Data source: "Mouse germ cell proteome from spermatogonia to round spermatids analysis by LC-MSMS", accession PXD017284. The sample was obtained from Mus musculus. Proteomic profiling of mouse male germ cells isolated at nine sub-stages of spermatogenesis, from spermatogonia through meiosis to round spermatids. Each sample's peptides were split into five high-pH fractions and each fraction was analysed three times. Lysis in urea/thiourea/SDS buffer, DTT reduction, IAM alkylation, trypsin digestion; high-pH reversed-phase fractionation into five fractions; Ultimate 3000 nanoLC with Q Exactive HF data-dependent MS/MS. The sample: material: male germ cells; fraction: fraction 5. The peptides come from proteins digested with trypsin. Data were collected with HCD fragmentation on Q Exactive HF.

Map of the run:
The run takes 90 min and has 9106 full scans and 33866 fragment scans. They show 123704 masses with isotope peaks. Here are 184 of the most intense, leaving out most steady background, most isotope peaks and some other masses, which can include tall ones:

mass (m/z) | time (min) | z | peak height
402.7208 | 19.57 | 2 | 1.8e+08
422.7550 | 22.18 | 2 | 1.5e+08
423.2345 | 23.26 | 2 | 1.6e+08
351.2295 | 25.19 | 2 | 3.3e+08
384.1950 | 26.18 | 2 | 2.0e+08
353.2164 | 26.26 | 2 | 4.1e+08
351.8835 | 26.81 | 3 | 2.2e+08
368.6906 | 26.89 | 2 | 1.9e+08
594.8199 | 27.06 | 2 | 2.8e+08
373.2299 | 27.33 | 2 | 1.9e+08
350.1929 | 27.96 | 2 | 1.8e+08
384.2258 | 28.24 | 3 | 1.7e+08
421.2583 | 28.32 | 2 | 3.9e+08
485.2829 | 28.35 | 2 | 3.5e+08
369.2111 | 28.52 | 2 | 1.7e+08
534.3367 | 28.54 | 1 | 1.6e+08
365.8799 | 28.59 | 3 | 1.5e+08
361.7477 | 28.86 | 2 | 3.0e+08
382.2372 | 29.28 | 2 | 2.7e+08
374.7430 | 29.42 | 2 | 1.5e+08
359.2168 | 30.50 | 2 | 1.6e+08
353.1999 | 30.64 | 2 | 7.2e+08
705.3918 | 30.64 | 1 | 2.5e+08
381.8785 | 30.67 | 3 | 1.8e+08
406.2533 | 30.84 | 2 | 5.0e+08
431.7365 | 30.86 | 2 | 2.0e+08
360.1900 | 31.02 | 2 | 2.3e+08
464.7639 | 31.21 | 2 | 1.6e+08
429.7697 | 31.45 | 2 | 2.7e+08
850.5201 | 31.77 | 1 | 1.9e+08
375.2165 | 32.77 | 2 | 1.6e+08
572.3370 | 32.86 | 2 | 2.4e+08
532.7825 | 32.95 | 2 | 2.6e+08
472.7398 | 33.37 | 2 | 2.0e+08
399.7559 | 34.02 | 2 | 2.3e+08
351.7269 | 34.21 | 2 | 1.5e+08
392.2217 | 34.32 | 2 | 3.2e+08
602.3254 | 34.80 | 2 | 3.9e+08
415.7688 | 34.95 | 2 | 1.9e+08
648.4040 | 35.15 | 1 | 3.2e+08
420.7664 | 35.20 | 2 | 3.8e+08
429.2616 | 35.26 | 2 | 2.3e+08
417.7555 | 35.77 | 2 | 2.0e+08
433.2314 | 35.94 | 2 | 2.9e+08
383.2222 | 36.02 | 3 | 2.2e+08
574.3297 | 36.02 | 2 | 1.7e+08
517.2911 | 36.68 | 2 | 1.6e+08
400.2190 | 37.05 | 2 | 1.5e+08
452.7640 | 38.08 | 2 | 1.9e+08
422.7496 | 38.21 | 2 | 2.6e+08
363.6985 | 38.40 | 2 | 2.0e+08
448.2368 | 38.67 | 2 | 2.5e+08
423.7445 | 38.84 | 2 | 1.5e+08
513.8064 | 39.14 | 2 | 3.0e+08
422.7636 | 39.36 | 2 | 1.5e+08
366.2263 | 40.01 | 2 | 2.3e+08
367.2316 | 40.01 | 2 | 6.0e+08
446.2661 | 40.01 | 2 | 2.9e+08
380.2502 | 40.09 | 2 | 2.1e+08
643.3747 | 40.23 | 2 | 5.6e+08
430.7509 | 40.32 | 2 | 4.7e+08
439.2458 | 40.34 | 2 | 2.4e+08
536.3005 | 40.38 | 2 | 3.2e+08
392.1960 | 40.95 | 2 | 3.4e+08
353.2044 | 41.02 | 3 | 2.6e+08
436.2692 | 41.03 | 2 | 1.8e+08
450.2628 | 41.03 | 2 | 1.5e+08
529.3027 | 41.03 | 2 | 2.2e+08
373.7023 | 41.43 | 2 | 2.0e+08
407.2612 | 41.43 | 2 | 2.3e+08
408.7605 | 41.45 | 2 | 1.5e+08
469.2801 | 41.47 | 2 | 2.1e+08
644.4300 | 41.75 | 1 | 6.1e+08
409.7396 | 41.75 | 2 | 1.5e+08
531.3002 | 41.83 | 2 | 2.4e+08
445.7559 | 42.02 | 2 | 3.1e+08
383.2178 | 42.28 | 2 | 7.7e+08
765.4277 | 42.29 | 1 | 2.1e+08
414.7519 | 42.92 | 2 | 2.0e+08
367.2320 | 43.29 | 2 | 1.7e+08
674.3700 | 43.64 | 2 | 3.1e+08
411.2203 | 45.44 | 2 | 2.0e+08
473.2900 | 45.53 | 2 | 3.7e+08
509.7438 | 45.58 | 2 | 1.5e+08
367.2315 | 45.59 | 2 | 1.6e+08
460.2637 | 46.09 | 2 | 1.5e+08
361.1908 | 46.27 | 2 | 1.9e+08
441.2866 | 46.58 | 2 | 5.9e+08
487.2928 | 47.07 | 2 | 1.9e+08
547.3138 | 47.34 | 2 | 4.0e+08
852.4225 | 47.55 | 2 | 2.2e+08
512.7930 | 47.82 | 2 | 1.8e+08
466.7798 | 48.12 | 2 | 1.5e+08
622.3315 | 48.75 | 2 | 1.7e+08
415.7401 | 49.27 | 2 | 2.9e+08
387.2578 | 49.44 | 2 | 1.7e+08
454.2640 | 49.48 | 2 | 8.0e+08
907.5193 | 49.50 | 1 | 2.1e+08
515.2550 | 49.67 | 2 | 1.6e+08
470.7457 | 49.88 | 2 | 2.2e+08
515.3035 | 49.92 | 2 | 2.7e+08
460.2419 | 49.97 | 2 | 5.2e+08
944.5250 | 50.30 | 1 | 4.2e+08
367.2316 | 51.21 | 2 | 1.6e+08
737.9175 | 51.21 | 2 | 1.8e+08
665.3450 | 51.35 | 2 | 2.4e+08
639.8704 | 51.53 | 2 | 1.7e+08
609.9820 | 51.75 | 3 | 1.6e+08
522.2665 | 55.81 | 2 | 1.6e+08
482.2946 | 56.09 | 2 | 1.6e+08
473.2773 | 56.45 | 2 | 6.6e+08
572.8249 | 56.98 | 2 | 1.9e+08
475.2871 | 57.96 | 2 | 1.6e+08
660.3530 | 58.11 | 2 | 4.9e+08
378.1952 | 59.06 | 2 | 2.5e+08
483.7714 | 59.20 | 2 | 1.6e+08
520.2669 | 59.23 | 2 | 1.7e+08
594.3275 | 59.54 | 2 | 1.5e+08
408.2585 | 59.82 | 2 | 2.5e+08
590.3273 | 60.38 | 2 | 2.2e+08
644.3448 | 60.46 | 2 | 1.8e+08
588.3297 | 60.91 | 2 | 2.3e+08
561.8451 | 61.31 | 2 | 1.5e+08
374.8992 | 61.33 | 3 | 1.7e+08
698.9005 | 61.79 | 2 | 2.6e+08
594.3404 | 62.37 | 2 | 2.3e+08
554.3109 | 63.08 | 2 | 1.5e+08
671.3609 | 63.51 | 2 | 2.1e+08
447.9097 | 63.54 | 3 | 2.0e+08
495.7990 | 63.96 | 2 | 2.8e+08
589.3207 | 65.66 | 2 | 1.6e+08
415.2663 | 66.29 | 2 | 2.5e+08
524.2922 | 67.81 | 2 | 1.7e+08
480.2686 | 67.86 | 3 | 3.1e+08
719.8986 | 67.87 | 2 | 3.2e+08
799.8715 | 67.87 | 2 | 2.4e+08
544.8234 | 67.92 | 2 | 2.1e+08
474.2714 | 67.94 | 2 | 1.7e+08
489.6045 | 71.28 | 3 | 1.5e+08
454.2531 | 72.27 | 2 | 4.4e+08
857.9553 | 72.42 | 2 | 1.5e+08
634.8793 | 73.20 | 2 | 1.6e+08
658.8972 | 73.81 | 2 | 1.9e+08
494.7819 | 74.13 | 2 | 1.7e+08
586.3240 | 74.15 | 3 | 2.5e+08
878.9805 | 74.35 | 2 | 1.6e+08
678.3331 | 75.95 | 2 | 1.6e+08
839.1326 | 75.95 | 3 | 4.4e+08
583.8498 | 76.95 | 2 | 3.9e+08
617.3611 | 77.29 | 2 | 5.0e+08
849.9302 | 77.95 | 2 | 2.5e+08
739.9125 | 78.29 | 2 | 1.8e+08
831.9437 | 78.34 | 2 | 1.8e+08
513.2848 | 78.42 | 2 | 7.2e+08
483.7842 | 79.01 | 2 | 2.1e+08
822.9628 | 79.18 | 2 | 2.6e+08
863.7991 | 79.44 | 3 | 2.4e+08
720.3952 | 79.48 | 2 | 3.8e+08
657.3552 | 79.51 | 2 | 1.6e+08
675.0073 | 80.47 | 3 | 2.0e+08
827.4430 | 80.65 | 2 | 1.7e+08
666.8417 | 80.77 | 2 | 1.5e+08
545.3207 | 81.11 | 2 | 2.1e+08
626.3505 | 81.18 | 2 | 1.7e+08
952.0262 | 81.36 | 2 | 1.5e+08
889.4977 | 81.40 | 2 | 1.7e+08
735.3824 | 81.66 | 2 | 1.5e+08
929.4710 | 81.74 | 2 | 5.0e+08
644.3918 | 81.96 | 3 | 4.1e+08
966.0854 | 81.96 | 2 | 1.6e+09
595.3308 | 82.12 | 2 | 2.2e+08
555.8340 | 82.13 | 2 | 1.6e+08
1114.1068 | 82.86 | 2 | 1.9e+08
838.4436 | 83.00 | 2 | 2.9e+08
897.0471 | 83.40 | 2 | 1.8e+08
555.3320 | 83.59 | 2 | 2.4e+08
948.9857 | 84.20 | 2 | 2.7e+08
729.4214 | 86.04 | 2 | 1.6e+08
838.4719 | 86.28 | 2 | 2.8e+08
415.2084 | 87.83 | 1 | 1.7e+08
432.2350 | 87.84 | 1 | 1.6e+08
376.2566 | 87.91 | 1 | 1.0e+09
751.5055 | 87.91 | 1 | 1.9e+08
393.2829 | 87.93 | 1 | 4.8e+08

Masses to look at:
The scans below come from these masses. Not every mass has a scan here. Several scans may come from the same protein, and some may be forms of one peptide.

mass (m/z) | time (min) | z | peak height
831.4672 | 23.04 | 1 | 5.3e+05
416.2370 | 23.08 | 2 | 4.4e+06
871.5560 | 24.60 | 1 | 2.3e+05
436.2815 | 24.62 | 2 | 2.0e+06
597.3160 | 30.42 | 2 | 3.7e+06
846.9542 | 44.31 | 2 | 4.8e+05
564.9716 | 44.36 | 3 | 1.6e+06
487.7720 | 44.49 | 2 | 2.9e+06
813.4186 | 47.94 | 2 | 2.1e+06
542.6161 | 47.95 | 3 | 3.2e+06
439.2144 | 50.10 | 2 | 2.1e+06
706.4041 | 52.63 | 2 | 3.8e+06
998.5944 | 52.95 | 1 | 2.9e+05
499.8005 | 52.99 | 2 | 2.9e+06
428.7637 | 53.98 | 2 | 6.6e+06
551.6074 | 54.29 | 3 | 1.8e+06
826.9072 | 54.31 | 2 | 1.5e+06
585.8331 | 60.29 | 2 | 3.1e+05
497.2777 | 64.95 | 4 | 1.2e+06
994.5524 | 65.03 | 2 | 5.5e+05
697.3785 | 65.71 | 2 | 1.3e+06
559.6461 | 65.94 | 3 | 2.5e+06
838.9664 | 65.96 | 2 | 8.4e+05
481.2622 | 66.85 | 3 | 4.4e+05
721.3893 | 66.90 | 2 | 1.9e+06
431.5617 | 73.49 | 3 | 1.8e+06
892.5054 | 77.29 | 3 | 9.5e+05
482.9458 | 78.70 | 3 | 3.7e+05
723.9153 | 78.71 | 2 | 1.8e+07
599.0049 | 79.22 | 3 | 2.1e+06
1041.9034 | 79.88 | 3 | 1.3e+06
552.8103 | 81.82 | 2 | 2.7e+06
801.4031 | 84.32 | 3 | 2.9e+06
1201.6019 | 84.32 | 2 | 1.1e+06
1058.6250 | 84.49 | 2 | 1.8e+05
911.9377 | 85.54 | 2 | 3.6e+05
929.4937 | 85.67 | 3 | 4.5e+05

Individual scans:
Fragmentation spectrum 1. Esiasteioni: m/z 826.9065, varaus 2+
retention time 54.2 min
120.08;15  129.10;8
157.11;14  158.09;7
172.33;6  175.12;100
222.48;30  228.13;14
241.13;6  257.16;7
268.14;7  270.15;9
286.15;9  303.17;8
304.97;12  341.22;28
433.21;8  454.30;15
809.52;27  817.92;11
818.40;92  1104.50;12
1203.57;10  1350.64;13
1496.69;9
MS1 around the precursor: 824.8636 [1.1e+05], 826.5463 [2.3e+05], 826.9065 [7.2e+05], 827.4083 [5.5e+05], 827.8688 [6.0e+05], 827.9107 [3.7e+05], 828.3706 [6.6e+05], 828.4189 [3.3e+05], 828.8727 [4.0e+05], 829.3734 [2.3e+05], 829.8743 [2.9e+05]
Labelled peaks: immonium F (120.08) | y1-H2O (157.11) | y1-NH3 (158.09) | y1 (175.12) | internal-NL (228.13) | b2-H2O (268.14) | b2 (286.15) | y2 (303.17) | y3-NH3 (433.21) | precursor-NH3²⁺ (818.40) | b10 (1104.50) | b11 (1203.57) | b12 (1350.64) | y13 (1496.69)
First choice: RENLSAQMSSVFQR, fairly high

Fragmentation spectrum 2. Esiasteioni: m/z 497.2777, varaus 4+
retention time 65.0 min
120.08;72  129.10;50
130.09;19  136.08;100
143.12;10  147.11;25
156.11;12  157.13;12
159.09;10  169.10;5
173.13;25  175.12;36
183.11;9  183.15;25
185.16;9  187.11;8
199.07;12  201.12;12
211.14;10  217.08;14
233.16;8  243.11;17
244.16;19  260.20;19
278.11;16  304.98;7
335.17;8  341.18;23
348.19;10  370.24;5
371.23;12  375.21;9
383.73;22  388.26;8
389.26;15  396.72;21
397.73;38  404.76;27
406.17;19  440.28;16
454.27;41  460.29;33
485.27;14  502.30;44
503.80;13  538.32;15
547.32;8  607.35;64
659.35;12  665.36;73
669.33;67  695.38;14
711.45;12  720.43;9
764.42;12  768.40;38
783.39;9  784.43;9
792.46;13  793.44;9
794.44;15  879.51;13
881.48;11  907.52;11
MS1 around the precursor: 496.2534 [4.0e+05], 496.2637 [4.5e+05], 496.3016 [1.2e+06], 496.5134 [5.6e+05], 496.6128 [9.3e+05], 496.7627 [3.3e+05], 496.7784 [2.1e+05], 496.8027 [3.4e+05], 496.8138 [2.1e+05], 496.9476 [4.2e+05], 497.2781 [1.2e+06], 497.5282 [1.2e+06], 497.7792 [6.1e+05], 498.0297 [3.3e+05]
Labelled peaks: y1-H2O (129.10) | y1-NH3 (130.09) | immonium Y (136.08) | y1 (147.11) | y2 (260.20) | b6²⁺ (341.18) | y3-H2O (370.24) | y3-NH3 (371.23) | y3 (388.26) | b7²⁺ (397.73) | internal-YNQ (406.17) | b8²⁺ (454.27) | y4-NH3 (485.27) | y4 (502.30) | b9²⁺ (503.80) | b10-H2O²⁺ (538.32) | b10²⁺ (547.32) | y5 (665.36) | y6 (764.42) | b7 (794.44) | b8 (907.52)
First choice: KTLSHNLLVSEVYNQLK, high
Another precursor seems to contribute: TQRPADVIFATIR (3+, m/z 496.61): y1 (175.12) | y4 (460.29) | y5 (607.35) | b6 (669.33) | y6 (720.43) | b7 (768.40) | b8 (881.48)

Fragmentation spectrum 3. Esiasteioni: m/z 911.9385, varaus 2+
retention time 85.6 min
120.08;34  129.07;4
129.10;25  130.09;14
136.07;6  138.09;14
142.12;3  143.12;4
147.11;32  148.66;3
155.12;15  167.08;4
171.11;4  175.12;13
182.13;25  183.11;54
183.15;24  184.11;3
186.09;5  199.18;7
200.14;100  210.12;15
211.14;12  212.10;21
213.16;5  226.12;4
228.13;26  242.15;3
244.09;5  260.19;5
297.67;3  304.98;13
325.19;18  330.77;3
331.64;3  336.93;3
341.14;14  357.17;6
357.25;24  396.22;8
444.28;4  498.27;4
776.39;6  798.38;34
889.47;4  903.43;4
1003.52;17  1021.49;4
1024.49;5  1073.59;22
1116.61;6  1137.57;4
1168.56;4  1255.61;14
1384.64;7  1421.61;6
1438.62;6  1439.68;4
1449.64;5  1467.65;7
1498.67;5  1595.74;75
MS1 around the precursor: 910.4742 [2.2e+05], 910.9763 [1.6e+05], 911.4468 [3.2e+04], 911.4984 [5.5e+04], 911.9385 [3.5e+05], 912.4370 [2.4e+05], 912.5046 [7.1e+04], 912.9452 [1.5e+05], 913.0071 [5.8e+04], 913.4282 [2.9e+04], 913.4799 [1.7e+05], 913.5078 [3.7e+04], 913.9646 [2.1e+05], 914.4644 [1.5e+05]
Labelled peaks: no ion series assigned
First choice: unassigned

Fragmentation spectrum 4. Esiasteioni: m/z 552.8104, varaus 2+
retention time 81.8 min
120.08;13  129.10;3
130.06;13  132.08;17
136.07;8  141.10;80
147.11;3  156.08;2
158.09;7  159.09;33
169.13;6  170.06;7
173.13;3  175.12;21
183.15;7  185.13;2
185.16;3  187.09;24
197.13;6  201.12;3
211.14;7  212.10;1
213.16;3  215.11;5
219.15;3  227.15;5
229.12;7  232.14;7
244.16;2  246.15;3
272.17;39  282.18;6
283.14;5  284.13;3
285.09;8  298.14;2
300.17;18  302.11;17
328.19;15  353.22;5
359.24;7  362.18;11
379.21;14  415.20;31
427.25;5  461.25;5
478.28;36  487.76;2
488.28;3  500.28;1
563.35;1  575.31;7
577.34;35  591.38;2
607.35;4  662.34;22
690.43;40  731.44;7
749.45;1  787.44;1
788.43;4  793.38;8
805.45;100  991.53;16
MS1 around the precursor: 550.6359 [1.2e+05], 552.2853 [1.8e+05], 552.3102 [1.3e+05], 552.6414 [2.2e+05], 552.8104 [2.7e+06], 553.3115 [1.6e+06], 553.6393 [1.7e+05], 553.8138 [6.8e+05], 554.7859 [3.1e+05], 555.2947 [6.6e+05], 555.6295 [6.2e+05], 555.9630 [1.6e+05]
Labelled peaks: immonium F (120.08) | y1-NH3 (158.09) | immonium W (159.09) | y1 (175.12) | internal-LV-CO (185.16) | internal-DL-CO (201.12) | internal-LV (213.16) | y2-NH3 (215.11) | internal-DL (229.12) | y2 (232.14) | a2 (272.17) | b2 (300.17) | internal-WD (302.11) | internal-DLV (328.19) | y3-NH3 (362.18) | y3 (379.21) | b3 (415.20) | internal-DLVV (427.25) | y4-NH3 (461.25) | y4 (478.28) | y8-NH3²⁺ (487.76) | y5 (577.34) | y6 (690.43) | y7-H2O (787.44) | y7-NH3 (788.43) | y7 (805.45) | y8 (991.53)
First choice: LWDLVVFGR, high

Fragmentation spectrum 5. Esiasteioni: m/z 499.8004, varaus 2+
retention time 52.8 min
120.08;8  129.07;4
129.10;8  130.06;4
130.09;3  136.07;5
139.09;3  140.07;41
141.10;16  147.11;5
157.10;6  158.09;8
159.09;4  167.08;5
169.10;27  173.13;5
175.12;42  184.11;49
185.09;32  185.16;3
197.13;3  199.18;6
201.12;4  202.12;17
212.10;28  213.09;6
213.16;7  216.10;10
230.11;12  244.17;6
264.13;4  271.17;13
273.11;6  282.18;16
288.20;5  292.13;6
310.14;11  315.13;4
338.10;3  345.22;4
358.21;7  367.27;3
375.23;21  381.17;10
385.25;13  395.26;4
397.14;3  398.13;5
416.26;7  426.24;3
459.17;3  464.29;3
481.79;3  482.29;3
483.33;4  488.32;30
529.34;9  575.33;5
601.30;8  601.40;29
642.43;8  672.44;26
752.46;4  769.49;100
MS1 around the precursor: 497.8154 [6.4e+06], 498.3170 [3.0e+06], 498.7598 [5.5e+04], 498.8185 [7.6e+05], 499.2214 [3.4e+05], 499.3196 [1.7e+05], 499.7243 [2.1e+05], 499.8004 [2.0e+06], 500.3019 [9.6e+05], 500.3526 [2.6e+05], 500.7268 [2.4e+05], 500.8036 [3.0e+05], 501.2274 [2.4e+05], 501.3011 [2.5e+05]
Labelled peaks: internal-PA-CO (141.10) | y1-NH3 (158.09) | internal-PA (169.10) | internal-IS-CO (173.13) | y1 (175.12) | internal-IS (201.12) | a2 (202.12) | b2-H2O (212.10) | b2-NH3 (213.09) | b2 (230.11) | y2-NH3 (271.17) | internal-PAL (282.18) | y2 (288.20) | b3-NH3 (310.14) | y3-NH3 (358.21) | y3 (375.23) | b4-NH3 (381.17) | y7²⁺ (385.25) | internal-PALI (395.26) | internal-PALIS (482.29) | y4 (488.32) | y5 (601.40) | y6 (672.44) | y7-NH3 (752.46) | y7 (769.49)
First choice: QTPALISLR, high

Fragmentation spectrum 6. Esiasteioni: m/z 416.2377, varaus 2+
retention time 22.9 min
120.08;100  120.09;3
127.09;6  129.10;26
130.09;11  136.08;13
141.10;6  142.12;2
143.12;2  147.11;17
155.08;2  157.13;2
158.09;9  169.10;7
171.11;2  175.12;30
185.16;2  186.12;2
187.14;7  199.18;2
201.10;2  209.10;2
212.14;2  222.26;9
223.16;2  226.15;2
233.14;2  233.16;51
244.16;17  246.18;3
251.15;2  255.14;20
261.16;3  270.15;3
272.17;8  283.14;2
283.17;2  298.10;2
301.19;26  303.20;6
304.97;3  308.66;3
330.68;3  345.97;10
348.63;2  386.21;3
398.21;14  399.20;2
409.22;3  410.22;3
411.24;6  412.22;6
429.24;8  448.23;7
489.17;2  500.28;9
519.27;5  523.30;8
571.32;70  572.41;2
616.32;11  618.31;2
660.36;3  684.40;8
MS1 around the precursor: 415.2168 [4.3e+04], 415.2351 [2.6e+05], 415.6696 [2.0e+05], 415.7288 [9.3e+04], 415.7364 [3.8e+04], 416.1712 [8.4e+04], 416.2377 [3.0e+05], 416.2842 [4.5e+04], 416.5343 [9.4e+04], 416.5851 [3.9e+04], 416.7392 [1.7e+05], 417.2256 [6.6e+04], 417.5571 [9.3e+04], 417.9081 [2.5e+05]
Labelled peaks: immonium F (120.08) | internal-GP-CO (127.09) | y1-H2O (129.10) | y1-NH3 (130.09) | y1 (147.11) | internal-GP (155.08) | y2-H2O (226.15) | a2 (233.16) | y2 (244.16) | b2 (261.16) | internal-QGP (283.14) | y3-H2O (283.17) | y3 (301.19) | y4-NH3 (412.22) | y4 (429.24) | y5 (500.28) | y6 (571.32) | y7 (684.40)
First choice: FIAAQGPK, high

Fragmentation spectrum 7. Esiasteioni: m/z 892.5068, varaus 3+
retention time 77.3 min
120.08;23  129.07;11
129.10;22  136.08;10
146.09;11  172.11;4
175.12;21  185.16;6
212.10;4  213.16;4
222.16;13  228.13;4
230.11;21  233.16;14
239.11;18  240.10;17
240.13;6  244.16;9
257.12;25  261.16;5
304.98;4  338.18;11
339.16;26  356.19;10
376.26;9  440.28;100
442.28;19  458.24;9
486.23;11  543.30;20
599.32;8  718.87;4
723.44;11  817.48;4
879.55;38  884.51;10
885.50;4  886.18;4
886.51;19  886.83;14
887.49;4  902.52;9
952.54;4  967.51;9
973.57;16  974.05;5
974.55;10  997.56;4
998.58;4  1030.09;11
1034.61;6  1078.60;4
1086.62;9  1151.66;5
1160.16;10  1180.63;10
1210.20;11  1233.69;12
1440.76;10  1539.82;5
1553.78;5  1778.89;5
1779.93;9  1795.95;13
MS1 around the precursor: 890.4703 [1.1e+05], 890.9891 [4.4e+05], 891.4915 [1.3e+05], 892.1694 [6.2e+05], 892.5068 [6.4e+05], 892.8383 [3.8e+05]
Labelled peaks: immonium F (120.08) | y1 (175.12) | internal-QV (228.13) | internal-FI-CO (233.16) | b2-H2O (239.11) | b2-NH3 (240.10) | b2 (257.12) | internal-FI (261.16) | b3-H2O (338.18) | b3-NH3 (339.16) | b3 (356.19) | y8²⁺ (440.28) | b4-NH3 (486.23) | b5-NH3 (599.32) | b13-H2O²⁺ (718.87) | y8 (879.55) | y19²⁺ (1030.09) | y20²⁺ (1086.62) | y21-NH3²⁺ (1151.66) | y21²⁺ (1160.16) | b16 (1795.95)
First choice: QQVFILAATNRPDIIDPAILRPGR isolated at M+1, fairly high

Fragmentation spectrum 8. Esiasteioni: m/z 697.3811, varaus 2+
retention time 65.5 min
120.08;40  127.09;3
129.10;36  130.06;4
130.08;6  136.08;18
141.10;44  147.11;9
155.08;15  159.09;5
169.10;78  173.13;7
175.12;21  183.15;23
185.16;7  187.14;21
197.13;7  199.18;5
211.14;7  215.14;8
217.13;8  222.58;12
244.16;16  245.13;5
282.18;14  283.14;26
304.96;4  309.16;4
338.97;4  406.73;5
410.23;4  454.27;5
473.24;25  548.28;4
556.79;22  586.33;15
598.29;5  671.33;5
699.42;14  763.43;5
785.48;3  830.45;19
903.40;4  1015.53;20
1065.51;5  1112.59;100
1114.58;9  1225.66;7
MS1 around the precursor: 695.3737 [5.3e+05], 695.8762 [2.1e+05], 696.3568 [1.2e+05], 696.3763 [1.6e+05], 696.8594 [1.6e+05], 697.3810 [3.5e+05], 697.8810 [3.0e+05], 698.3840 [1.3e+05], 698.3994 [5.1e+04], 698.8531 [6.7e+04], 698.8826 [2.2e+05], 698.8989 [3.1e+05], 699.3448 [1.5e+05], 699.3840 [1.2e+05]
Labelled peaks: internal-PG-CO (127.09) | a2 (141.10) | internal-PG (155.08) | b2 (169.10) | y1 (175.12) | internal-PL-CO (183.15) | internal-PL (211.14) | internal-ML-CO (217.13) | internal-ML (245.13) | b3 (282.18) | internal-PGQ (283.14) | y8-H2O²⁺ (406.73) | y5 (473.24) | y11-NH3²⁺ (548.28) | y11²⁺ (556.79) | y6 (586.33) | y7 (699.42) | y8 (830.45) | y10 (1015.53) | y11 (1112.59) | y12 (1225.66)
First choice: APLPGQMLLSGGPR, high

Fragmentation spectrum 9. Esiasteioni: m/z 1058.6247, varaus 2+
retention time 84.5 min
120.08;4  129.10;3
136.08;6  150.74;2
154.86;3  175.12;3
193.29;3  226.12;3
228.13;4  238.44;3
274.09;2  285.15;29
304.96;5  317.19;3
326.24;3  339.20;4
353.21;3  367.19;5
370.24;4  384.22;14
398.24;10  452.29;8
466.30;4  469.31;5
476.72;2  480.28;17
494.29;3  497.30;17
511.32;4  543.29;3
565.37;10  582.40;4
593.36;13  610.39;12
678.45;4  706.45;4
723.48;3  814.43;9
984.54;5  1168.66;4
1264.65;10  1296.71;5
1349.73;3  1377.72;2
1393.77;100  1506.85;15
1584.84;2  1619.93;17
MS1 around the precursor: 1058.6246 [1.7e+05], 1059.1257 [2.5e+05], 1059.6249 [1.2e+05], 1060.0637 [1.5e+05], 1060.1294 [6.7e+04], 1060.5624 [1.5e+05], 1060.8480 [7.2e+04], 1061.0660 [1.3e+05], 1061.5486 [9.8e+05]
Labelled peaks: y1 (175.12) | internal-PGA (226.12) | internal-NL (228.13) | b3 (285.15) | y3 (317.19) | internal-LVL (326.24) | internal-LPGA (339.20) | a4 (370.24) | internal-GNLV (384.22) | b4 (398.24) | a5 (469.31) | b5-NH3 (480.28) | b5 (497.30) | y5 (543.29) | b6-NH3 (593.36) | b6 (610.39) | b7-NH3 (706.45) | b7 (723.48) | y8 (814.43) | y10 (984.54) | y12 (1168.66) | y14 (1296.71) | y15 (1393.77) | y16 (1506.85) | y17 (1619.93)
First choice: IGNLVLLPGAALGIGLTPEAAR, high

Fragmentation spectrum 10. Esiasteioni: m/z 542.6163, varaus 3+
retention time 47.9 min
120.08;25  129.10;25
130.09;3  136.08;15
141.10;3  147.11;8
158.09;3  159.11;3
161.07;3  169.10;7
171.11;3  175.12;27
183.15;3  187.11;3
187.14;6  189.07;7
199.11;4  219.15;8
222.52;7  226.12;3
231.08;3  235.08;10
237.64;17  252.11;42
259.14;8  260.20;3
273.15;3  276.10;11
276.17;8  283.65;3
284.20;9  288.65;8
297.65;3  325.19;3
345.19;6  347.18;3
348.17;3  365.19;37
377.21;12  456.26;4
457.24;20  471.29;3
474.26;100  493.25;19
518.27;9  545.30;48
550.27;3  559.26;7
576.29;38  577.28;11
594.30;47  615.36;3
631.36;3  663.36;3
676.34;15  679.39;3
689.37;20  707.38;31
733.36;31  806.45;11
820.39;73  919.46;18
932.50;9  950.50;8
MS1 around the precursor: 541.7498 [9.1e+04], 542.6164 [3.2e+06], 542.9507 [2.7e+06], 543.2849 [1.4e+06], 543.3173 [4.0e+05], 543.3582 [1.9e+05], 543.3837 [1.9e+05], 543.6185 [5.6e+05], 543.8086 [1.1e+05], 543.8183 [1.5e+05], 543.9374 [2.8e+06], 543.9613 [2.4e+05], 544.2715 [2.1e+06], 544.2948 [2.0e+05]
Labelled peaks: internal-AP-CO (141.10) | y1-NH3 (158.09) | internal-VS-CO (159.11) | internal-GM-CO (161.07) | internal-AP (169.10) | internal-PT-CO (171.11) | y1 (175.12) | internal-VS (187.11) | internal-GM (189.07) | internal-PT (199.11) | b2-NH3 (235.08) | y4²⁺ (237.64) | b2 (252.11) | y2-NH3 (259.14) | y5²⁺ (273.15) | internal-SGM (276.10) | y2 (276.17) | b5-H2O²⁺ (288.65) | b5²⁺ (297.65) | b6-H2O²⁺ (345.19) | b3-H2O (347.18) | b3-NH3 (348.17) | b3 (365.19) | y3 (377.21) | y4-H2O (456.26) | y4-NH3 (457.24) | y4 (474.26) | b4 (493.25) | y5 (545.30) | b5-H2O (576.29) | b5 (594.30) | y6 (676.34) | a6 (679.39) | b6-H2O (689.37) | b6 (707.38) | y7 (733.36) | b7 (806.45) | y8 (820.39) | y9 (919.46) | b9-H2O (932.50) | b9 (950.50)
First choice: NHIQTLVSGMAPTTR, high

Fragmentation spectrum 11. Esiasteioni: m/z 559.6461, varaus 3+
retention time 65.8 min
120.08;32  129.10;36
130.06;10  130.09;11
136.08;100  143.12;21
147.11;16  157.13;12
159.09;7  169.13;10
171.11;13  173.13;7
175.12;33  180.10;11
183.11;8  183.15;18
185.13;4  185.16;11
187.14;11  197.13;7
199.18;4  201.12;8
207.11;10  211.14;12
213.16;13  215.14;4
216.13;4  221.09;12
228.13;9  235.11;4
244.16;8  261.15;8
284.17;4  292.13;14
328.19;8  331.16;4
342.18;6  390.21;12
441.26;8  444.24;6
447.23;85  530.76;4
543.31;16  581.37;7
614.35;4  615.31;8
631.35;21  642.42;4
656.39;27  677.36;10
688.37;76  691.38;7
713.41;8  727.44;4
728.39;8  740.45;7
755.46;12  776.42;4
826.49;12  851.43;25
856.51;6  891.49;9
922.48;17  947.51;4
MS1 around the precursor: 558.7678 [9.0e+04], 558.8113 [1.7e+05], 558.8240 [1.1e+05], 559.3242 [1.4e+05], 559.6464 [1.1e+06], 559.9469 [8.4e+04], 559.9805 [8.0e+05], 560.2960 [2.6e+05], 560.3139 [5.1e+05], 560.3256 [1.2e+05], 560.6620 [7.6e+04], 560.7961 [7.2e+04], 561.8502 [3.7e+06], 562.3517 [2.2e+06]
Labelled peaks: immonium Y (136.08) | internal-VA-CO (143.12) | internal-AL-CO (157.13) | internal-VA (171.11) | y1 (175.12) | internal-AL (185.13) | internal-IV-CO (185.16) | internal-AY-CO (207.11) | internal-IV (213.16) | b2 (216.13) | internal-YG (221.09) | internal-AY (235.11) | internal-AYG (292.13) | internal-DIV (328.19) | b3 (331.16) | y3 (390.21) | b4 (444.24) | y4 (447.23) | b5 (543.31) | y6 (631.35) | b6 (656.39) | y7 (688.37) | b7 (755.46) | b8 (826.49) | y8 (851.43) | y9 (922.48)
First choice: SKDIVLVAYGALGSQR, high

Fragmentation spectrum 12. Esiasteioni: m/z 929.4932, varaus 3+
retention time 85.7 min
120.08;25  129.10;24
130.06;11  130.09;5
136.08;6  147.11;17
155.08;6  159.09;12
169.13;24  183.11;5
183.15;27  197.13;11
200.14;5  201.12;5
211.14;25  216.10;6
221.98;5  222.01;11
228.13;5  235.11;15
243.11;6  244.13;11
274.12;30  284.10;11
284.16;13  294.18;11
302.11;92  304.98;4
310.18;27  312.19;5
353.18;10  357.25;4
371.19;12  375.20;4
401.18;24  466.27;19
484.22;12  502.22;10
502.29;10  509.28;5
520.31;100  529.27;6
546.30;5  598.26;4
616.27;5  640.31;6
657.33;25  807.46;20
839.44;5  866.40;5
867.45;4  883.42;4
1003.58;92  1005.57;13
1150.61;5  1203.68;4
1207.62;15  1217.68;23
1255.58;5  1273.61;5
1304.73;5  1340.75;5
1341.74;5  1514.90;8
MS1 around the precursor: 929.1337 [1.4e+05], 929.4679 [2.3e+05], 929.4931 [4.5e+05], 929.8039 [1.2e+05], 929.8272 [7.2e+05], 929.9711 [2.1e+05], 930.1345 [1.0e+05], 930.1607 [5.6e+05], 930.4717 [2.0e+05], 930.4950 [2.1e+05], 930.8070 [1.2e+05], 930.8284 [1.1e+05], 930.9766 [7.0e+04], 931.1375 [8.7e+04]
Labelled peaks: immonium F (120.08) | y1-H2O (129.10) | y1-NH3 (130.09) | immonium Y (136.08) | y1 (147.11) | internal-PG (155.08) | immonium W (159.09) | internal-PV-CO (169.13) | internal-VT-H2O (183.11) | internal-PL-CO (183.15) | internal-PV (197.13) | internal-VT (201.12) | internal-PL (211.14) | internal-TN (216.10) | internal-NQ (243.11) | a2 (274.12) | b2-H2O (284.10) | internal-PVS (284.16) | internal-PLT-H2O (294.18) | b2 (302.11) | y2 (310.18) | internal-PLT (312.19) | internal-PVSS (371.19) | internal-LFN (375.20) | b3 (401.18) | b4-H2O (484.22) | b4 (502.22) | y9²⁺ (502.29) | y4 (520.31) | b5-H2O (598.26) | b5 (616.27) | internal-PGLFNQ (657.33) | y7 (807.46) | b8-NH3 (866.40) | b8 (883.42) | y9 (1003.58) | y11 (1203.68) | b11-NH3 (1255.58) | y12 (1304.73) | y14 (1514.90)
First choice: DWVTNPGLFNQPLTSLPVSSIPIYK, high

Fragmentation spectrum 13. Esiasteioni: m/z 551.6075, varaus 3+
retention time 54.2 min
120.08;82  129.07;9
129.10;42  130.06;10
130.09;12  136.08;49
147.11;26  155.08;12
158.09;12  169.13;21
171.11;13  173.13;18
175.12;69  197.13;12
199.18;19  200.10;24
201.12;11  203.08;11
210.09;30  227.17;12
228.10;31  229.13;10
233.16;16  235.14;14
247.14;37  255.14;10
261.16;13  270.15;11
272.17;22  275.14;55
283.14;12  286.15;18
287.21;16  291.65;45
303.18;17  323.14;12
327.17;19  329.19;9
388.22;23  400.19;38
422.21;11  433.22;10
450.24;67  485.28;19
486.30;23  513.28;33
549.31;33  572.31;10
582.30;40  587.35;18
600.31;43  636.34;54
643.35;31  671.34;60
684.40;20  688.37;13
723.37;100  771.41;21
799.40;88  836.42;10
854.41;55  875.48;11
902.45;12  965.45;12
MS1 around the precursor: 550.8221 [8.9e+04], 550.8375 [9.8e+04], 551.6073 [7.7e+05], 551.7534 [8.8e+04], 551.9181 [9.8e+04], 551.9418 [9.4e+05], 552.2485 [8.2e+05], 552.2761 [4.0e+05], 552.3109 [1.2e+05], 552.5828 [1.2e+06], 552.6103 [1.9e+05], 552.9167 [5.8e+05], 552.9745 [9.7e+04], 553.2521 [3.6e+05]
The same neutral mass as scan 1, at another charge and at about the same time. Shared peaks include that scan's b2, y1 and y2.
Labelled peaks: immonium F (120.08) | y1-NH3 (158.09) | internal-LS-CO (173.13) | y1 (175.12) | internal-AQ (200.10) | internal-LS (201.12) | internal-VF (247.14) | b2 (286.15) | b5-H2O²⁺ (291.65) | y2 (303.18) | b6-H2O²⁺ (327.17) | b3 (400.19) | y3-NH3 (433.22) | y3 (450.24) | a4 (485.28) | b4 (513.28) | y4 (549.31) | a5 (572.31) | b5-H2O (582.30) | b5 (600.31) | y5 (636.34) | a6 (643.35) | b6 (671.34) | y6 (723.37) | a7 (771.41) | b7 (799.40) | y7 (854.41) | y8-NH3 (965.45)
First choice: RENLSAQMSSVFQR, high

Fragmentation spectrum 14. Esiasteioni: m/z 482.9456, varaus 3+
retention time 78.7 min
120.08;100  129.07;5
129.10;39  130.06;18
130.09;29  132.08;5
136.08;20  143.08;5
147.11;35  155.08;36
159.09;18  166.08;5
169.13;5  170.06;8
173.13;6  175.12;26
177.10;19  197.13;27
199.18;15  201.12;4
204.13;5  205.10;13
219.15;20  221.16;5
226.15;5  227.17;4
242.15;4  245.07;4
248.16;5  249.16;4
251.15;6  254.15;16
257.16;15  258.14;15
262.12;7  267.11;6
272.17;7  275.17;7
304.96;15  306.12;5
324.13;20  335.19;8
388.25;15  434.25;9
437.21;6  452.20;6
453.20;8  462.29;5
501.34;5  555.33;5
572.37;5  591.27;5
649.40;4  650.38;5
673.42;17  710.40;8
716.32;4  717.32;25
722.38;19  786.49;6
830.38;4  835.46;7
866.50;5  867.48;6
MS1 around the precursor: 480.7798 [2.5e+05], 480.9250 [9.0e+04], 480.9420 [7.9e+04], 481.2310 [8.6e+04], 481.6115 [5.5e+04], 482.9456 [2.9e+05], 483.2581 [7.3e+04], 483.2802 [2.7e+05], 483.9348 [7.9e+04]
Labelled peaks: y1-H2O (129.10) | y1-NH3 (130.09) | y1 (147.11) | a2 (197.13) | y2-H2O (257.16) | y2-NH3 (258.14) | y2 (275.17) | internal-GEH-H2O (306.12) | internal-GEH (324.13) | y3 (388.25) | internal-LGEH (437.21) | y8²⁺ (462.29) | y4 (501.34) | y5 (572.37) | y6 (673.42)
First choice: [Gln->pyro-Glu]-QLLGEHLTAILQK, high

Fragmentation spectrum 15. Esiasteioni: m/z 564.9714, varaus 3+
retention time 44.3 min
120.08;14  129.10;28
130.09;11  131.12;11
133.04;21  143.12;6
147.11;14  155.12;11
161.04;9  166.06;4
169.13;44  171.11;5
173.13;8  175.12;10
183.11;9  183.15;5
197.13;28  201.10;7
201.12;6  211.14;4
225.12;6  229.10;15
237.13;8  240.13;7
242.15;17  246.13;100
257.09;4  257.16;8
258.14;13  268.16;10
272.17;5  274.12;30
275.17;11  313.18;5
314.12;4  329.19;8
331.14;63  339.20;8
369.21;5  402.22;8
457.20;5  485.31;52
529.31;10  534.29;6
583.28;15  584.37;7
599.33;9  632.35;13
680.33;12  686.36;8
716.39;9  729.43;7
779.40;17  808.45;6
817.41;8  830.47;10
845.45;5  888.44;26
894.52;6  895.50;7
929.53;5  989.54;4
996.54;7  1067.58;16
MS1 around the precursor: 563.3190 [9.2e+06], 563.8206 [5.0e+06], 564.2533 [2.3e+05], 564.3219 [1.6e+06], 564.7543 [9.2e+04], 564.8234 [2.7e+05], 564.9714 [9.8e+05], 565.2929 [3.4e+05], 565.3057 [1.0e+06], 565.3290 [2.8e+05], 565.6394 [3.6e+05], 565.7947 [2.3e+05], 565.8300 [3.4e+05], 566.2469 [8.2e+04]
Labelled peaks: y1-H2O (129.10) | y1-NH3 (130.09) | a1 (133.04) | internal-LG-CO (143.12) | y1 (147.11) | internal-VP-CO (169.13) | internal-LG (171.11) | internal-PI-CO (183.15) | internal-VP (197.13) | internal-PI (211.14) | internal-HV (237.13) | internal-IQ (242.15) | a2 (246.13) | y2-H2O (257.16) | y2-NH3 (258.14) | internal-PVA (268.16) | b2 (274.12) | y2 (275.17) | b3 (331.14) | internal-PIQ (339.20) | internal-PVAT (369.21) | y4 (485.31) | y10²⁺ (534.29) | y5 (584.37) | y12²⁺ (632.35) | y8 (895.50) | y9 (996.54) | y10 (1067.58)
First choice: C[Carbamidomethyl]LGVPVATSSHVPIQK, high

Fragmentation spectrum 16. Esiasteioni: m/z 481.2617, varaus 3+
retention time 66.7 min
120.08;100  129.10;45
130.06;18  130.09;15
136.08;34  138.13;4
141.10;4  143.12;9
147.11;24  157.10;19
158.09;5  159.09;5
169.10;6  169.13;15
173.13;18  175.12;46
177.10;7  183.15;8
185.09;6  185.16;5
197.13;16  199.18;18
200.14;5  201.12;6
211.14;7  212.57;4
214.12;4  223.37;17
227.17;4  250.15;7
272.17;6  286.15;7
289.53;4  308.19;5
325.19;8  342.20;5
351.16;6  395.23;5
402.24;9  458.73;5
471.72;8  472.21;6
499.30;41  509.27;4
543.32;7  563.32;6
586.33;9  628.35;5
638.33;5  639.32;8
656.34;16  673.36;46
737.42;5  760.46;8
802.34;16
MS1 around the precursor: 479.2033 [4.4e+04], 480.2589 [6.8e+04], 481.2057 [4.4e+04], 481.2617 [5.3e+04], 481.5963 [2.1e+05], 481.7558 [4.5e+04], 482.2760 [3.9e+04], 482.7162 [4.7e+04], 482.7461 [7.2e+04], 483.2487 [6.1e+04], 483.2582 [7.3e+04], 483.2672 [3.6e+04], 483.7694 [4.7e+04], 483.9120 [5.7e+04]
Labelled peaks: immonium F (120.08) | a2 (157.10) | y1-NH3 (158.09) | internal-PV-CO (169.13) | internal-LS-CO (173.13) | y1 (175.12) | internal-PL-CO (183.15) | b2 (185.09) | internal-PV (197.13) | internal-LS (201.12) | internal-PL (211.14) | y4²⁺ (250.15) | y2-NH3 (286.15) | internal-PPL (308.19) | internal-PLN (325.19) | b4 (395.23) | y3 (402.24) | y4 (499.30) | b5 (509.27) | y5 (586.33) | b6-H2O (638.33) | b6-NH3 (639.32) | b6 (656.34) | y6 (673.36)
First choice: SPPLNFLSSPVQR, high

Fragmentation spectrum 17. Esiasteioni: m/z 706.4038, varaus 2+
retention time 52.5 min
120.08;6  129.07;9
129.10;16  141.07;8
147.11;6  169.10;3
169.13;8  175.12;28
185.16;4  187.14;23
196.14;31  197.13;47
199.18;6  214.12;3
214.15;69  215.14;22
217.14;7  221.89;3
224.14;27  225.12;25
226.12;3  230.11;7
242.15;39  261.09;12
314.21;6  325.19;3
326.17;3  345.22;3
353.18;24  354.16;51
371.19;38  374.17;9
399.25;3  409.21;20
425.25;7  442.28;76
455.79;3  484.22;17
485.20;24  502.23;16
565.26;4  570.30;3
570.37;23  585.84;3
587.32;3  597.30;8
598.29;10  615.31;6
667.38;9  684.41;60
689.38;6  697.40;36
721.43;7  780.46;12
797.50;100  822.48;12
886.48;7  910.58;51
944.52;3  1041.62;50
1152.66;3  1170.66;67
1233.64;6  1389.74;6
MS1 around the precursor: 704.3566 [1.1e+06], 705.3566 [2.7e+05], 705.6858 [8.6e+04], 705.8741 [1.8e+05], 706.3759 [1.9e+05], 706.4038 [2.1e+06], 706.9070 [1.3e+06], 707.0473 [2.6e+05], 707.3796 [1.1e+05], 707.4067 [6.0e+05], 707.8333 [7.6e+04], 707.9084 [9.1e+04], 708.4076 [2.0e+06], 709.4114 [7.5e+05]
Labelled peaks: y1 (175.12) | a2 (214.15) | b2-H2O (224.14) | b2-NH3 (225.12) | b2 (242.15) | internal-EM (261.09) | y3 (345.22) | b3-H2O (353.18) | b3-NH3 (354.16) | b3 (371.19) | internal-LEM (374.17) | y7²⁺ (399.25) | y4-NH3 (425.25) | y4 (442.28) | y8²⁺ (455.79) | b4-H2O (484.22) | b4-NH3 (485.20) | b4 (502.23) | y5 (570.37) | y10²⁺ (585.84) | a5 (587.32) | b5-H2O (597.30) | b5-NH3 (598.29) | b5 (615.31) | y6-NH3 (667.38) | y6 (684.41) | precursor-H2O²⁺ (697.40) | y7-NH3 (780.46) | y7 (797.50) | y8 (910.58) | y9 (1041.62) | y10 (1170.66)
First choice: QLEMILNKPGLR, high

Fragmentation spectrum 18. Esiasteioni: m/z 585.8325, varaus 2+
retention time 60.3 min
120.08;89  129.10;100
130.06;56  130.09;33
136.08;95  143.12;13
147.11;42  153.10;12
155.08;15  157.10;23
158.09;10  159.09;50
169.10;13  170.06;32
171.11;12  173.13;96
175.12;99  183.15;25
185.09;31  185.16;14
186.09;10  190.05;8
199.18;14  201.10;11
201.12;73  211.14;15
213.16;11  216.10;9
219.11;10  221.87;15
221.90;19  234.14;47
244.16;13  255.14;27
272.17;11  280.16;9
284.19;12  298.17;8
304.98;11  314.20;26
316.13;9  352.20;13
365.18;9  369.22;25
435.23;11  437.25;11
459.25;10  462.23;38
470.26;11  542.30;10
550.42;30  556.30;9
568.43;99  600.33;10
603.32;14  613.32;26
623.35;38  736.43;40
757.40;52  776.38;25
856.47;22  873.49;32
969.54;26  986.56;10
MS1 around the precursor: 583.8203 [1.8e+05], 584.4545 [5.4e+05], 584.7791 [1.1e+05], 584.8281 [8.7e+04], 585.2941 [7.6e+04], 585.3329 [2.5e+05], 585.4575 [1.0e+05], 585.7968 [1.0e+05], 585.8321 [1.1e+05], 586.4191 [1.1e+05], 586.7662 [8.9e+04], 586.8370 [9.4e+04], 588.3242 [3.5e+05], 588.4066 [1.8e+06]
Labelled peaks: immonium F (120.08) | a2 (157.10) | y1-NH3 (158.09) | y1 (175.12) | b2 (185.09) | b3-H2O (280.16) | b3 (298.17) | b4 (435.23) | y7²⁺ (437.25) | y4-NH3 (459.25) | y5 (623.35) | y6 (736.43) | y7-NH3 (856.47) | y7 (873.49) | y8-NH3 (969.54) | y8 (986.56)
First choice: SPLHLFSTLR, high

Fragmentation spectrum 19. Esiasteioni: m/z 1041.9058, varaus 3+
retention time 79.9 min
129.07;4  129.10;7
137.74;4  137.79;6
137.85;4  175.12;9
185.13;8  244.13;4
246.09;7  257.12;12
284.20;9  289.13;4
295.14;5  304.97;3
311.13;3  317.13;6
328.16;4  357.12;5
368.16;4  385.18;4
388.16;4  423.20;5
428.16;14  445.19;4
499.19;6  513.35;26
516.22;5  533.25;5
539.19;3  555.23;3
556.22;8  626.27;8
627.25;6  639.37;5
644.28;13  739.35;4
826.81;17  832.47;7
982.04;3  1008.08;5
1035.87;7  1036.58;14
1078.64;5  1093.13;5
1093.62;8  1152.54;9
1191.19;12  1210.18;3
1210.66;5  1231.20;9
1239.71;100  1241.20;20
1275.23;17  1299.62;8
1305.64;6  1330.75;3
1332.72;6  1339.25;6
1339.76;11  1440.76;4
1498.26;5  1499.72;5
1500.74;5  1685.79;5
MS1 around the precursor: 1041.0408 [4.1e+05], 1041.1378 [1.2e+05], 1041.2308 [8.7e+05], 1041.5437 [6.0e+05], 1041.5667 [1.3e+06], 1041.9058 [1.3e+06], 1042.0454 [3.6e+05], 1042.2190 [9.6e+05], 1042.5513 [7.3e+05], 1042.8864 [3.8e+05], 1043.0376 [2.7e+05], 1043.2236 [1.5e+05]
Labelled peaks: internal-GA (129.07) | y1 (175.12) | b3 (246.09) | internal-QQ (257.12) | a4 (289.13) | b4 (317.13) | internal-AQQ (328.16) | internal-GAQQ (385.18) | internal-MGAQ (388.16) | b5-NH3 (428.16) | b5 (445.19) | b6-H2O (555.23) | b6-NH3 (556.22) | b7-H2O (626.27) | b7-NH3 (627.25) | b7 (644.28) | y17²⁺ (1008.08) | y18²⁺ (1036.58) | y9 (1078.64) | y19²⁺ (1093.13) | y19²⁺ 13C (1093.62) | y21²⁺ (1191.19) | y22-NH3²⁺ (1231.20) | y22²⁺ (1239.71) | y23²⁺ (1275.23) | y24-NH3²⁺ (1330.75) | y24²⁺ (1339.25) | y24²⁺ 13C (1339.76)
First choice: GMGAQQAPPVLGPILEEQARPPQNLLQLR isolated at M+2, fairly high

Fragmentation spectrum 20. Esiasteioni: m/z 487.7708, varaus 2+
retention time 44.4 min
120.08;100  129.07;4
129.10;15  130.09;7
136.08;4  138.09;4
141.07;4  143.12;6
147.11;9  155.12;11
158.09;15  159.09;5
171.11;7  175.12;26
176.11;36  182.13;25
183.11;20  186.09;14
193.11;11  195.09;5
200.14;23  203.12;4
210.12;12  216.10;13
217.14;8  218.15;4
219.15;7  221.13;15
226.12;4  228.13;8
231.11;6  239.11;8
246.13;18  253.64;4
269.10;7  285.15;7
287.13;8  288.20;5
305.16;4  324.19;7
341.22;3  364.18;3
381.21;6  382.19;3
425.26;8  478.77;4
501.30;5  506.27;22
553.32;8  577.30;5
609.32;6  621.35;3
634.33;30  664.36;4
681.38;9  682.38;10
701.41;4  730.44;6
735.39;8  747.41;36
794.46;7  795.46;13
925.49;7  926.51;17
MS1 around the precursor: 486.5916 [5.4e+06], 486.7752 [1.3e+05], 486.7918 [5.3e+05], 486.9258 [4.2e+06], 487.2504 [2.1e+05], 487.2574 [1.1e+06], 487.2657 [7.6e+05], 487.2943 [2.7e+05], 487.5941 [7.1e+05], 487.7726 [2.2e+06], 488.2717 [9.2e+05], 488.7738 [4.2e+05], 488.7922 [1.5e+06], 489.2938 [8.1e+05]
Labelled peaks: immonium F (120.08) | internal-GA (129.07) | internal-LG-CO (143.12) | y1-NH3 (158.09) | internal-LG (171.11) | y1 (175.12) | a2 (200.14) | b2-H2O (210.12) | internal-GAP (226.12) | b2 (228.13) | y4²⁺ (253.64) | y2-NH3 (305.16) | b3-NH3 (324.19) | b3 (341.22) | b4-NH3 (381.21) | precursor-H2O²⁺ (478.77) | y4 (506.27) | y5 (577.30) | y6 (634.33) | y7 (747.41)
First choice: QVLGAPSFR, high
Another precursor seems to contribute: FTNAVMLQQHIR (3+, m/z 486.59): y2 (288.20) | y3 (425.26) | y4 (553.32) | y5 (681.38) | y6 (794.46) | y7 (925.49)

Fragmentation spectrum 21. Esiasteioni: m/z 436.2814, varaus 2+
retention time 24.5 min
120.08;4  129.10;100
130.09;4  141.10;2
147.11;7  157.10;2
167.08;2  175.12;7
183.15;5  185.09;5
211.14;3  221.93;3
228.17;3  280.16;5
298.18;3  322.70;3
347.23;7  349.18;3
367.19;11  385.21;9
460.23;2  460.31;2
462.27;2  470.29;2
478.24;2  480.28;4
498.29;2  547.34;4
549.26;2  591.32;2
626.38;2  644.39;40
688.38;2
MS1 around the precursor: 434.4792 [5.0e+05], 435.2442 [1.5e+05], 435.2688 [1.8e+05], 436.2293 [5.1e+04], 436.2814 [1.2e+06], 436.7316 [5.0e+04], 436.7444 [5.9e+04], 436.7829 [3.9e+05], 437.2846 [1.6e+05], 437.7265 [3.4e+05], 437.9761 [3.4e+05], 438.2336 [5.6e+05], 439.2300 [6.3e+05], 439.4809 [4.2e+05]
Labelled peaks: y1-H2O (129.10) | y1-NH3 (130.09) | y1 (147.11) | b2-NH3 (211.14) | b2 (228.17) | b6-NH3²⁺ (298.18) | y6²⁺ (322.70) | y3 (347.23) | internal-PSIS (385.21) | y4 (460.31) | internal-PSISI (498.29) | y5 (547.34) | y6-H2O (626.38) | y6 (644.39)
First choice: VKPSISIK, high

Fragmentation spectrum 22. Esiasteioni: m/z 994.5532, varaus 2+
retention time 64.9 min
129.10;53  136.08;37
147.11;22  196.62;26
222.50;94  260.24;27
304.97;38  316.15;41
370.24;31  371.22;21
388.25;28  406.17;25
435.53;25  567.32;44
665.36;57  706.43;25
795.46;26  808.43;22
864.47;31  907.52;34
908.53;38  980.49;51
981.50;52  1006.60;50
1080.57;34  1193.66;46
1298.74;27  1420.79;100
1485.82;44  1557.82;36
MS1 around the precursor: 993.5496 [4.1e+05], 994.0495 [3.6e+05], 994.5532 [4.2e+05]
Labelled peaks: y1-H2O (129.10) | immonium Y (136.08) | y1 (147.11) | internal-VSE (316.15) | y3-H2O (370.24) | y3-NH3 (371.22) | y3 (388.25) | internal-YNQ (406.17) | b5 (567.32) | y5 (665.36) | y8 (980.49) | y8 13C (981.50) | b9 (1006.60)
First choice: KTLSHNLLVSEVYNQLK isolated at M+2, fairly high

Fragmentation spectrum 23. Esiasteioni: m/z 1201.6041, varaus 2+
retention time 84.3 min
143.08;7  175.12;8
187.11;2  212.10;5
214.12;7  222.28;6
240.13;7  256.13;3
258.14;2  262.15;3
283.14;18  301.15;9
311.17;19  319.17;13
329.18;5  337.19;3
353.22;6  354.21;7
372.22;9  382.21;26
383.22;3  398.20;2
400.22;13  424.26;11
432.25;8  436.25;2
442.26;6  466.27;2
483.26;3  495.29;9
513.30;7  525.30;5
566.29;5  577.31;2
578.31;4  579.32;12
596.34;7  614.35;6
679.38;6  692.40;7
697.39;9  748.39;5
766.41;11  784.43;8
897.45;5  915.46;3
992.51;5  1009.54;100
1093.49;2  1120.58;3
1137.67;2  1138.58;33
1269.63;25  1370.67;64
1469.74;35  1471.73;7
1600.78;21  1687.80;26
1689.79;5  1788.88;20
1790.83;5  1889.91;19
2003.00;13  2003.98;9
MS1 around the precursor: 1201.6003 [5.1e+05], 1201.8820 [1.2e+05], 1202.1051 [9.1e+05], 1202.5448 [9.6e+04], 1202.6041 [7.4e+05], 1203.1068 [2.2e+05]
Labelled peaks: b2 (143.08) | y1 (175.12) | internal-SV (187.11) | b3 (214.12) | internal-ASV-H2O (240.13) | internal-ASV (258.14) | y2 (262.15) | b4-H2O (283.14) | b4 (301.15) | y3 (319.17) | internal-AASV (329.18) | a5 (372.22) | b5-H2O (382.21) | b5 (400.22) | y4 (432.25) | b6-H2O (495.29) | b6 (513.30) | y5 (579.32) | b7-H2O (596.34) | b7 (614.35) | y6 (692.40) | b8-H2O (697.39) | b10-H2O (915.46) | y9-NH3 (992.51) | y9 (1009.54) | y10-H2O (1120.58) | y10 (1138.58) | y11 (1269.63) | y12 (1370.67) | y13 (1469.74) | y14 (1600.78) | y15 (1687.80) | y16 (1788.88) | y17 (1889.91) | y18 (2003.00)
First choice: AAASVLTTSMVTMEPGYLFLGSR, high

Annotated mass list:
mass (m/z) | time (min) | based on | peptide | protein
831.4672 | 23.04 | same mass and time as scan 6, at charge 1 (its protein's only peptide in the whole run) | FIAAQGPK | Ptpra (or a close relative) (rests on one peptide)
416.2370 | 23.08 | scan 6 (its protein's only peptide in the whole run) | FIAAQGPK | Ptpra (or a close relative) (rests on one peptide)
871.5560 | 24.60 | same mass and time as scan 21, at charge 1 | VKPSISIK | Nvl
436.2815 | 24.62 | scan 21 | VKPSISIK | Nvl
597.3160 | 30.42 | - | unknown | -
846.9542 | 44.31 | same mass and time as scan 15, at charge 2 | C[Carbamidomethyl]LGVPVATSSHVPIQK | Cul4b
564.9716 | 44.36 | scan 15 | C[Carbamidomethyl]LGVPVATSSHVPIQK | Cul4b
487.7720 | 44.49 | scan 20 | QVLGAPSFR | Flcn
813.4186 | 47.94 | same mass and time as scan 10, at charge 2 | NHIQTLVSGMAPTTR | Chtf18
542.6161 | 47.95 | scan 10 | NHIQTLVSGMAPTTR | Chtf18
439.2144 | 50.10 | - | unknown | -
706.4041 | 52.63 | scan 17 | QLEMILNKPGLR | Akr1cl
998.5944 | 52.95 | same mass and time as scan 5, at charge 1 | QTPALISLR | Akr1cl
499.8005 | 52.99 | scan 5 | QTPALISLR | Akr1cl
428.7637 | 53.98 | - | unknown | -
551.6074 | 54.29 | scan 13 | RENLSAQMSSVFQR | Xpo4
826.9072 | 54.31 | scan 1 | RENLSAQMSSVFQR | Xpo4
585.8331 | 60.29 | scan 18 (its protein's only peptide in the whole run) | SPLHLFSTLR | Parp8 (rests on one peptide)
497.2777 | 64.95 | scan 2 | KTLSHNLLVSEVYNQLK | Cul4b
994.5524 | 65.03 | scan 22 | KTLSHNLLVSEVYNQLK isolated at M+2 | Cul4b
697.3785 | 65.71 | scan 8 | APLPGQMLLSGGPR | Med25
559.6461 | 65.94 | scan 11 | SKDIVLVAYGALGSQR | Akr1cl
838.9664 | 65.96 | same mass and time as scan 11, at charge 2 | SKDIVLVAYGALGSQR | Akr1cl
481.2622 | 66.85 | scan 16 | SPPLNFLSSPVQR | Xpo4
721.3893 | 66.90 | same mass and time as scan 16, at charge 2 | SPPLNFLSSPVQR | Xpo4
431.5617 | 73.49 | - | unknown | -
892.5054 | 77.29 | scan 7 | QQVFILAATNRPDIIDPAILRPGR isolated at M+1 | Nvl
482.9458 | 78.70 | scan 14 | [Gln->pyro-Glu]-QLLGEHLTAILQK | Cul4b (or a close relative)
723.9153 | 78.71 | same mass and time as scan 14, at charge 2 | [Gln->pyro-Glu]-QLLGEHLTAILQK | Cul4b (or a close relative)
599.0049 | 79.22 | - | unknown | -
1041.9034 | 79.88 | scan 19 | GMGAQQAPPVLGPILEEQARPPQNLLQLR isolated at M+2 | Med25
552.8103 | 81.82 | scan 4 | LWDLVVFGR | Chtf18
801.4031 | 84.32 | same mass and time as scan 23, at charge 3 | AAASVLTTSMVTMEPGYLFLGSR | Cpsf1
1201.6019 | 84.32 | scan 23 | AAASVLTTSMVTMEPGYLFLGSR | Cpsf1
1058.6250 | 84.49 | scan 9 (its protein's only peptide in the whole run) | IGNLVLLPGAALGIGLTPEAAR | Fggy (rests on one peptide)
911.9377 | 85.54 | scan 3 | unknown | -
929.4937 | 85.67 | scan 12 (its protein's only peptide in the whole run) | DWVTNPGLFNQPLTSLPVSSIPIYK | Nab1 (rests on one peptide)

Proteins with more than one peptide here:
- Scans 1, 13 and 16: 2 peptides of Exportin-4 (Xpo4, Q9ESJ0). These scans cover residues 212-225 and 737-749 of its 1151 residues.
- Scans 2, 14, 15 and 22: 3 peptides of Cullin-4B (Cul4b, A2A432). These scans cover residues 156-171, 504-516 and 919-935 of its 970 residues. 1 of the peptides could also come from a close relative.
- Scans 4 and 10: 2 peptides of Chromosome transmission fidelity protein 18 homolog (Chtf18, Q8BIW9). These scans cover residues 305-313 and 729-743 of its 969 residues.
- Scans 5, 11 and 17: 3 peptides of Aldo-keto reductase family 1, member C-like (Akr1cl, Q3UXL1). These scans cover residues 171-182, 207-222 and 249-257 of its 322 residues.
- Scans 7 and 21: 2 peptides of Nuclear valosin-containing protein-like (Nvl, Q9DBY8). These scans cover residues 715-738 and 834-841 of its 855 residues.
- Scans 8 and 19: 2 peptides of Mediator of RNA polymerase II transcription subunit 25 (Med25, Q8VCB2). These scans cover residues 557-585 and 710-723 of its 745 residues.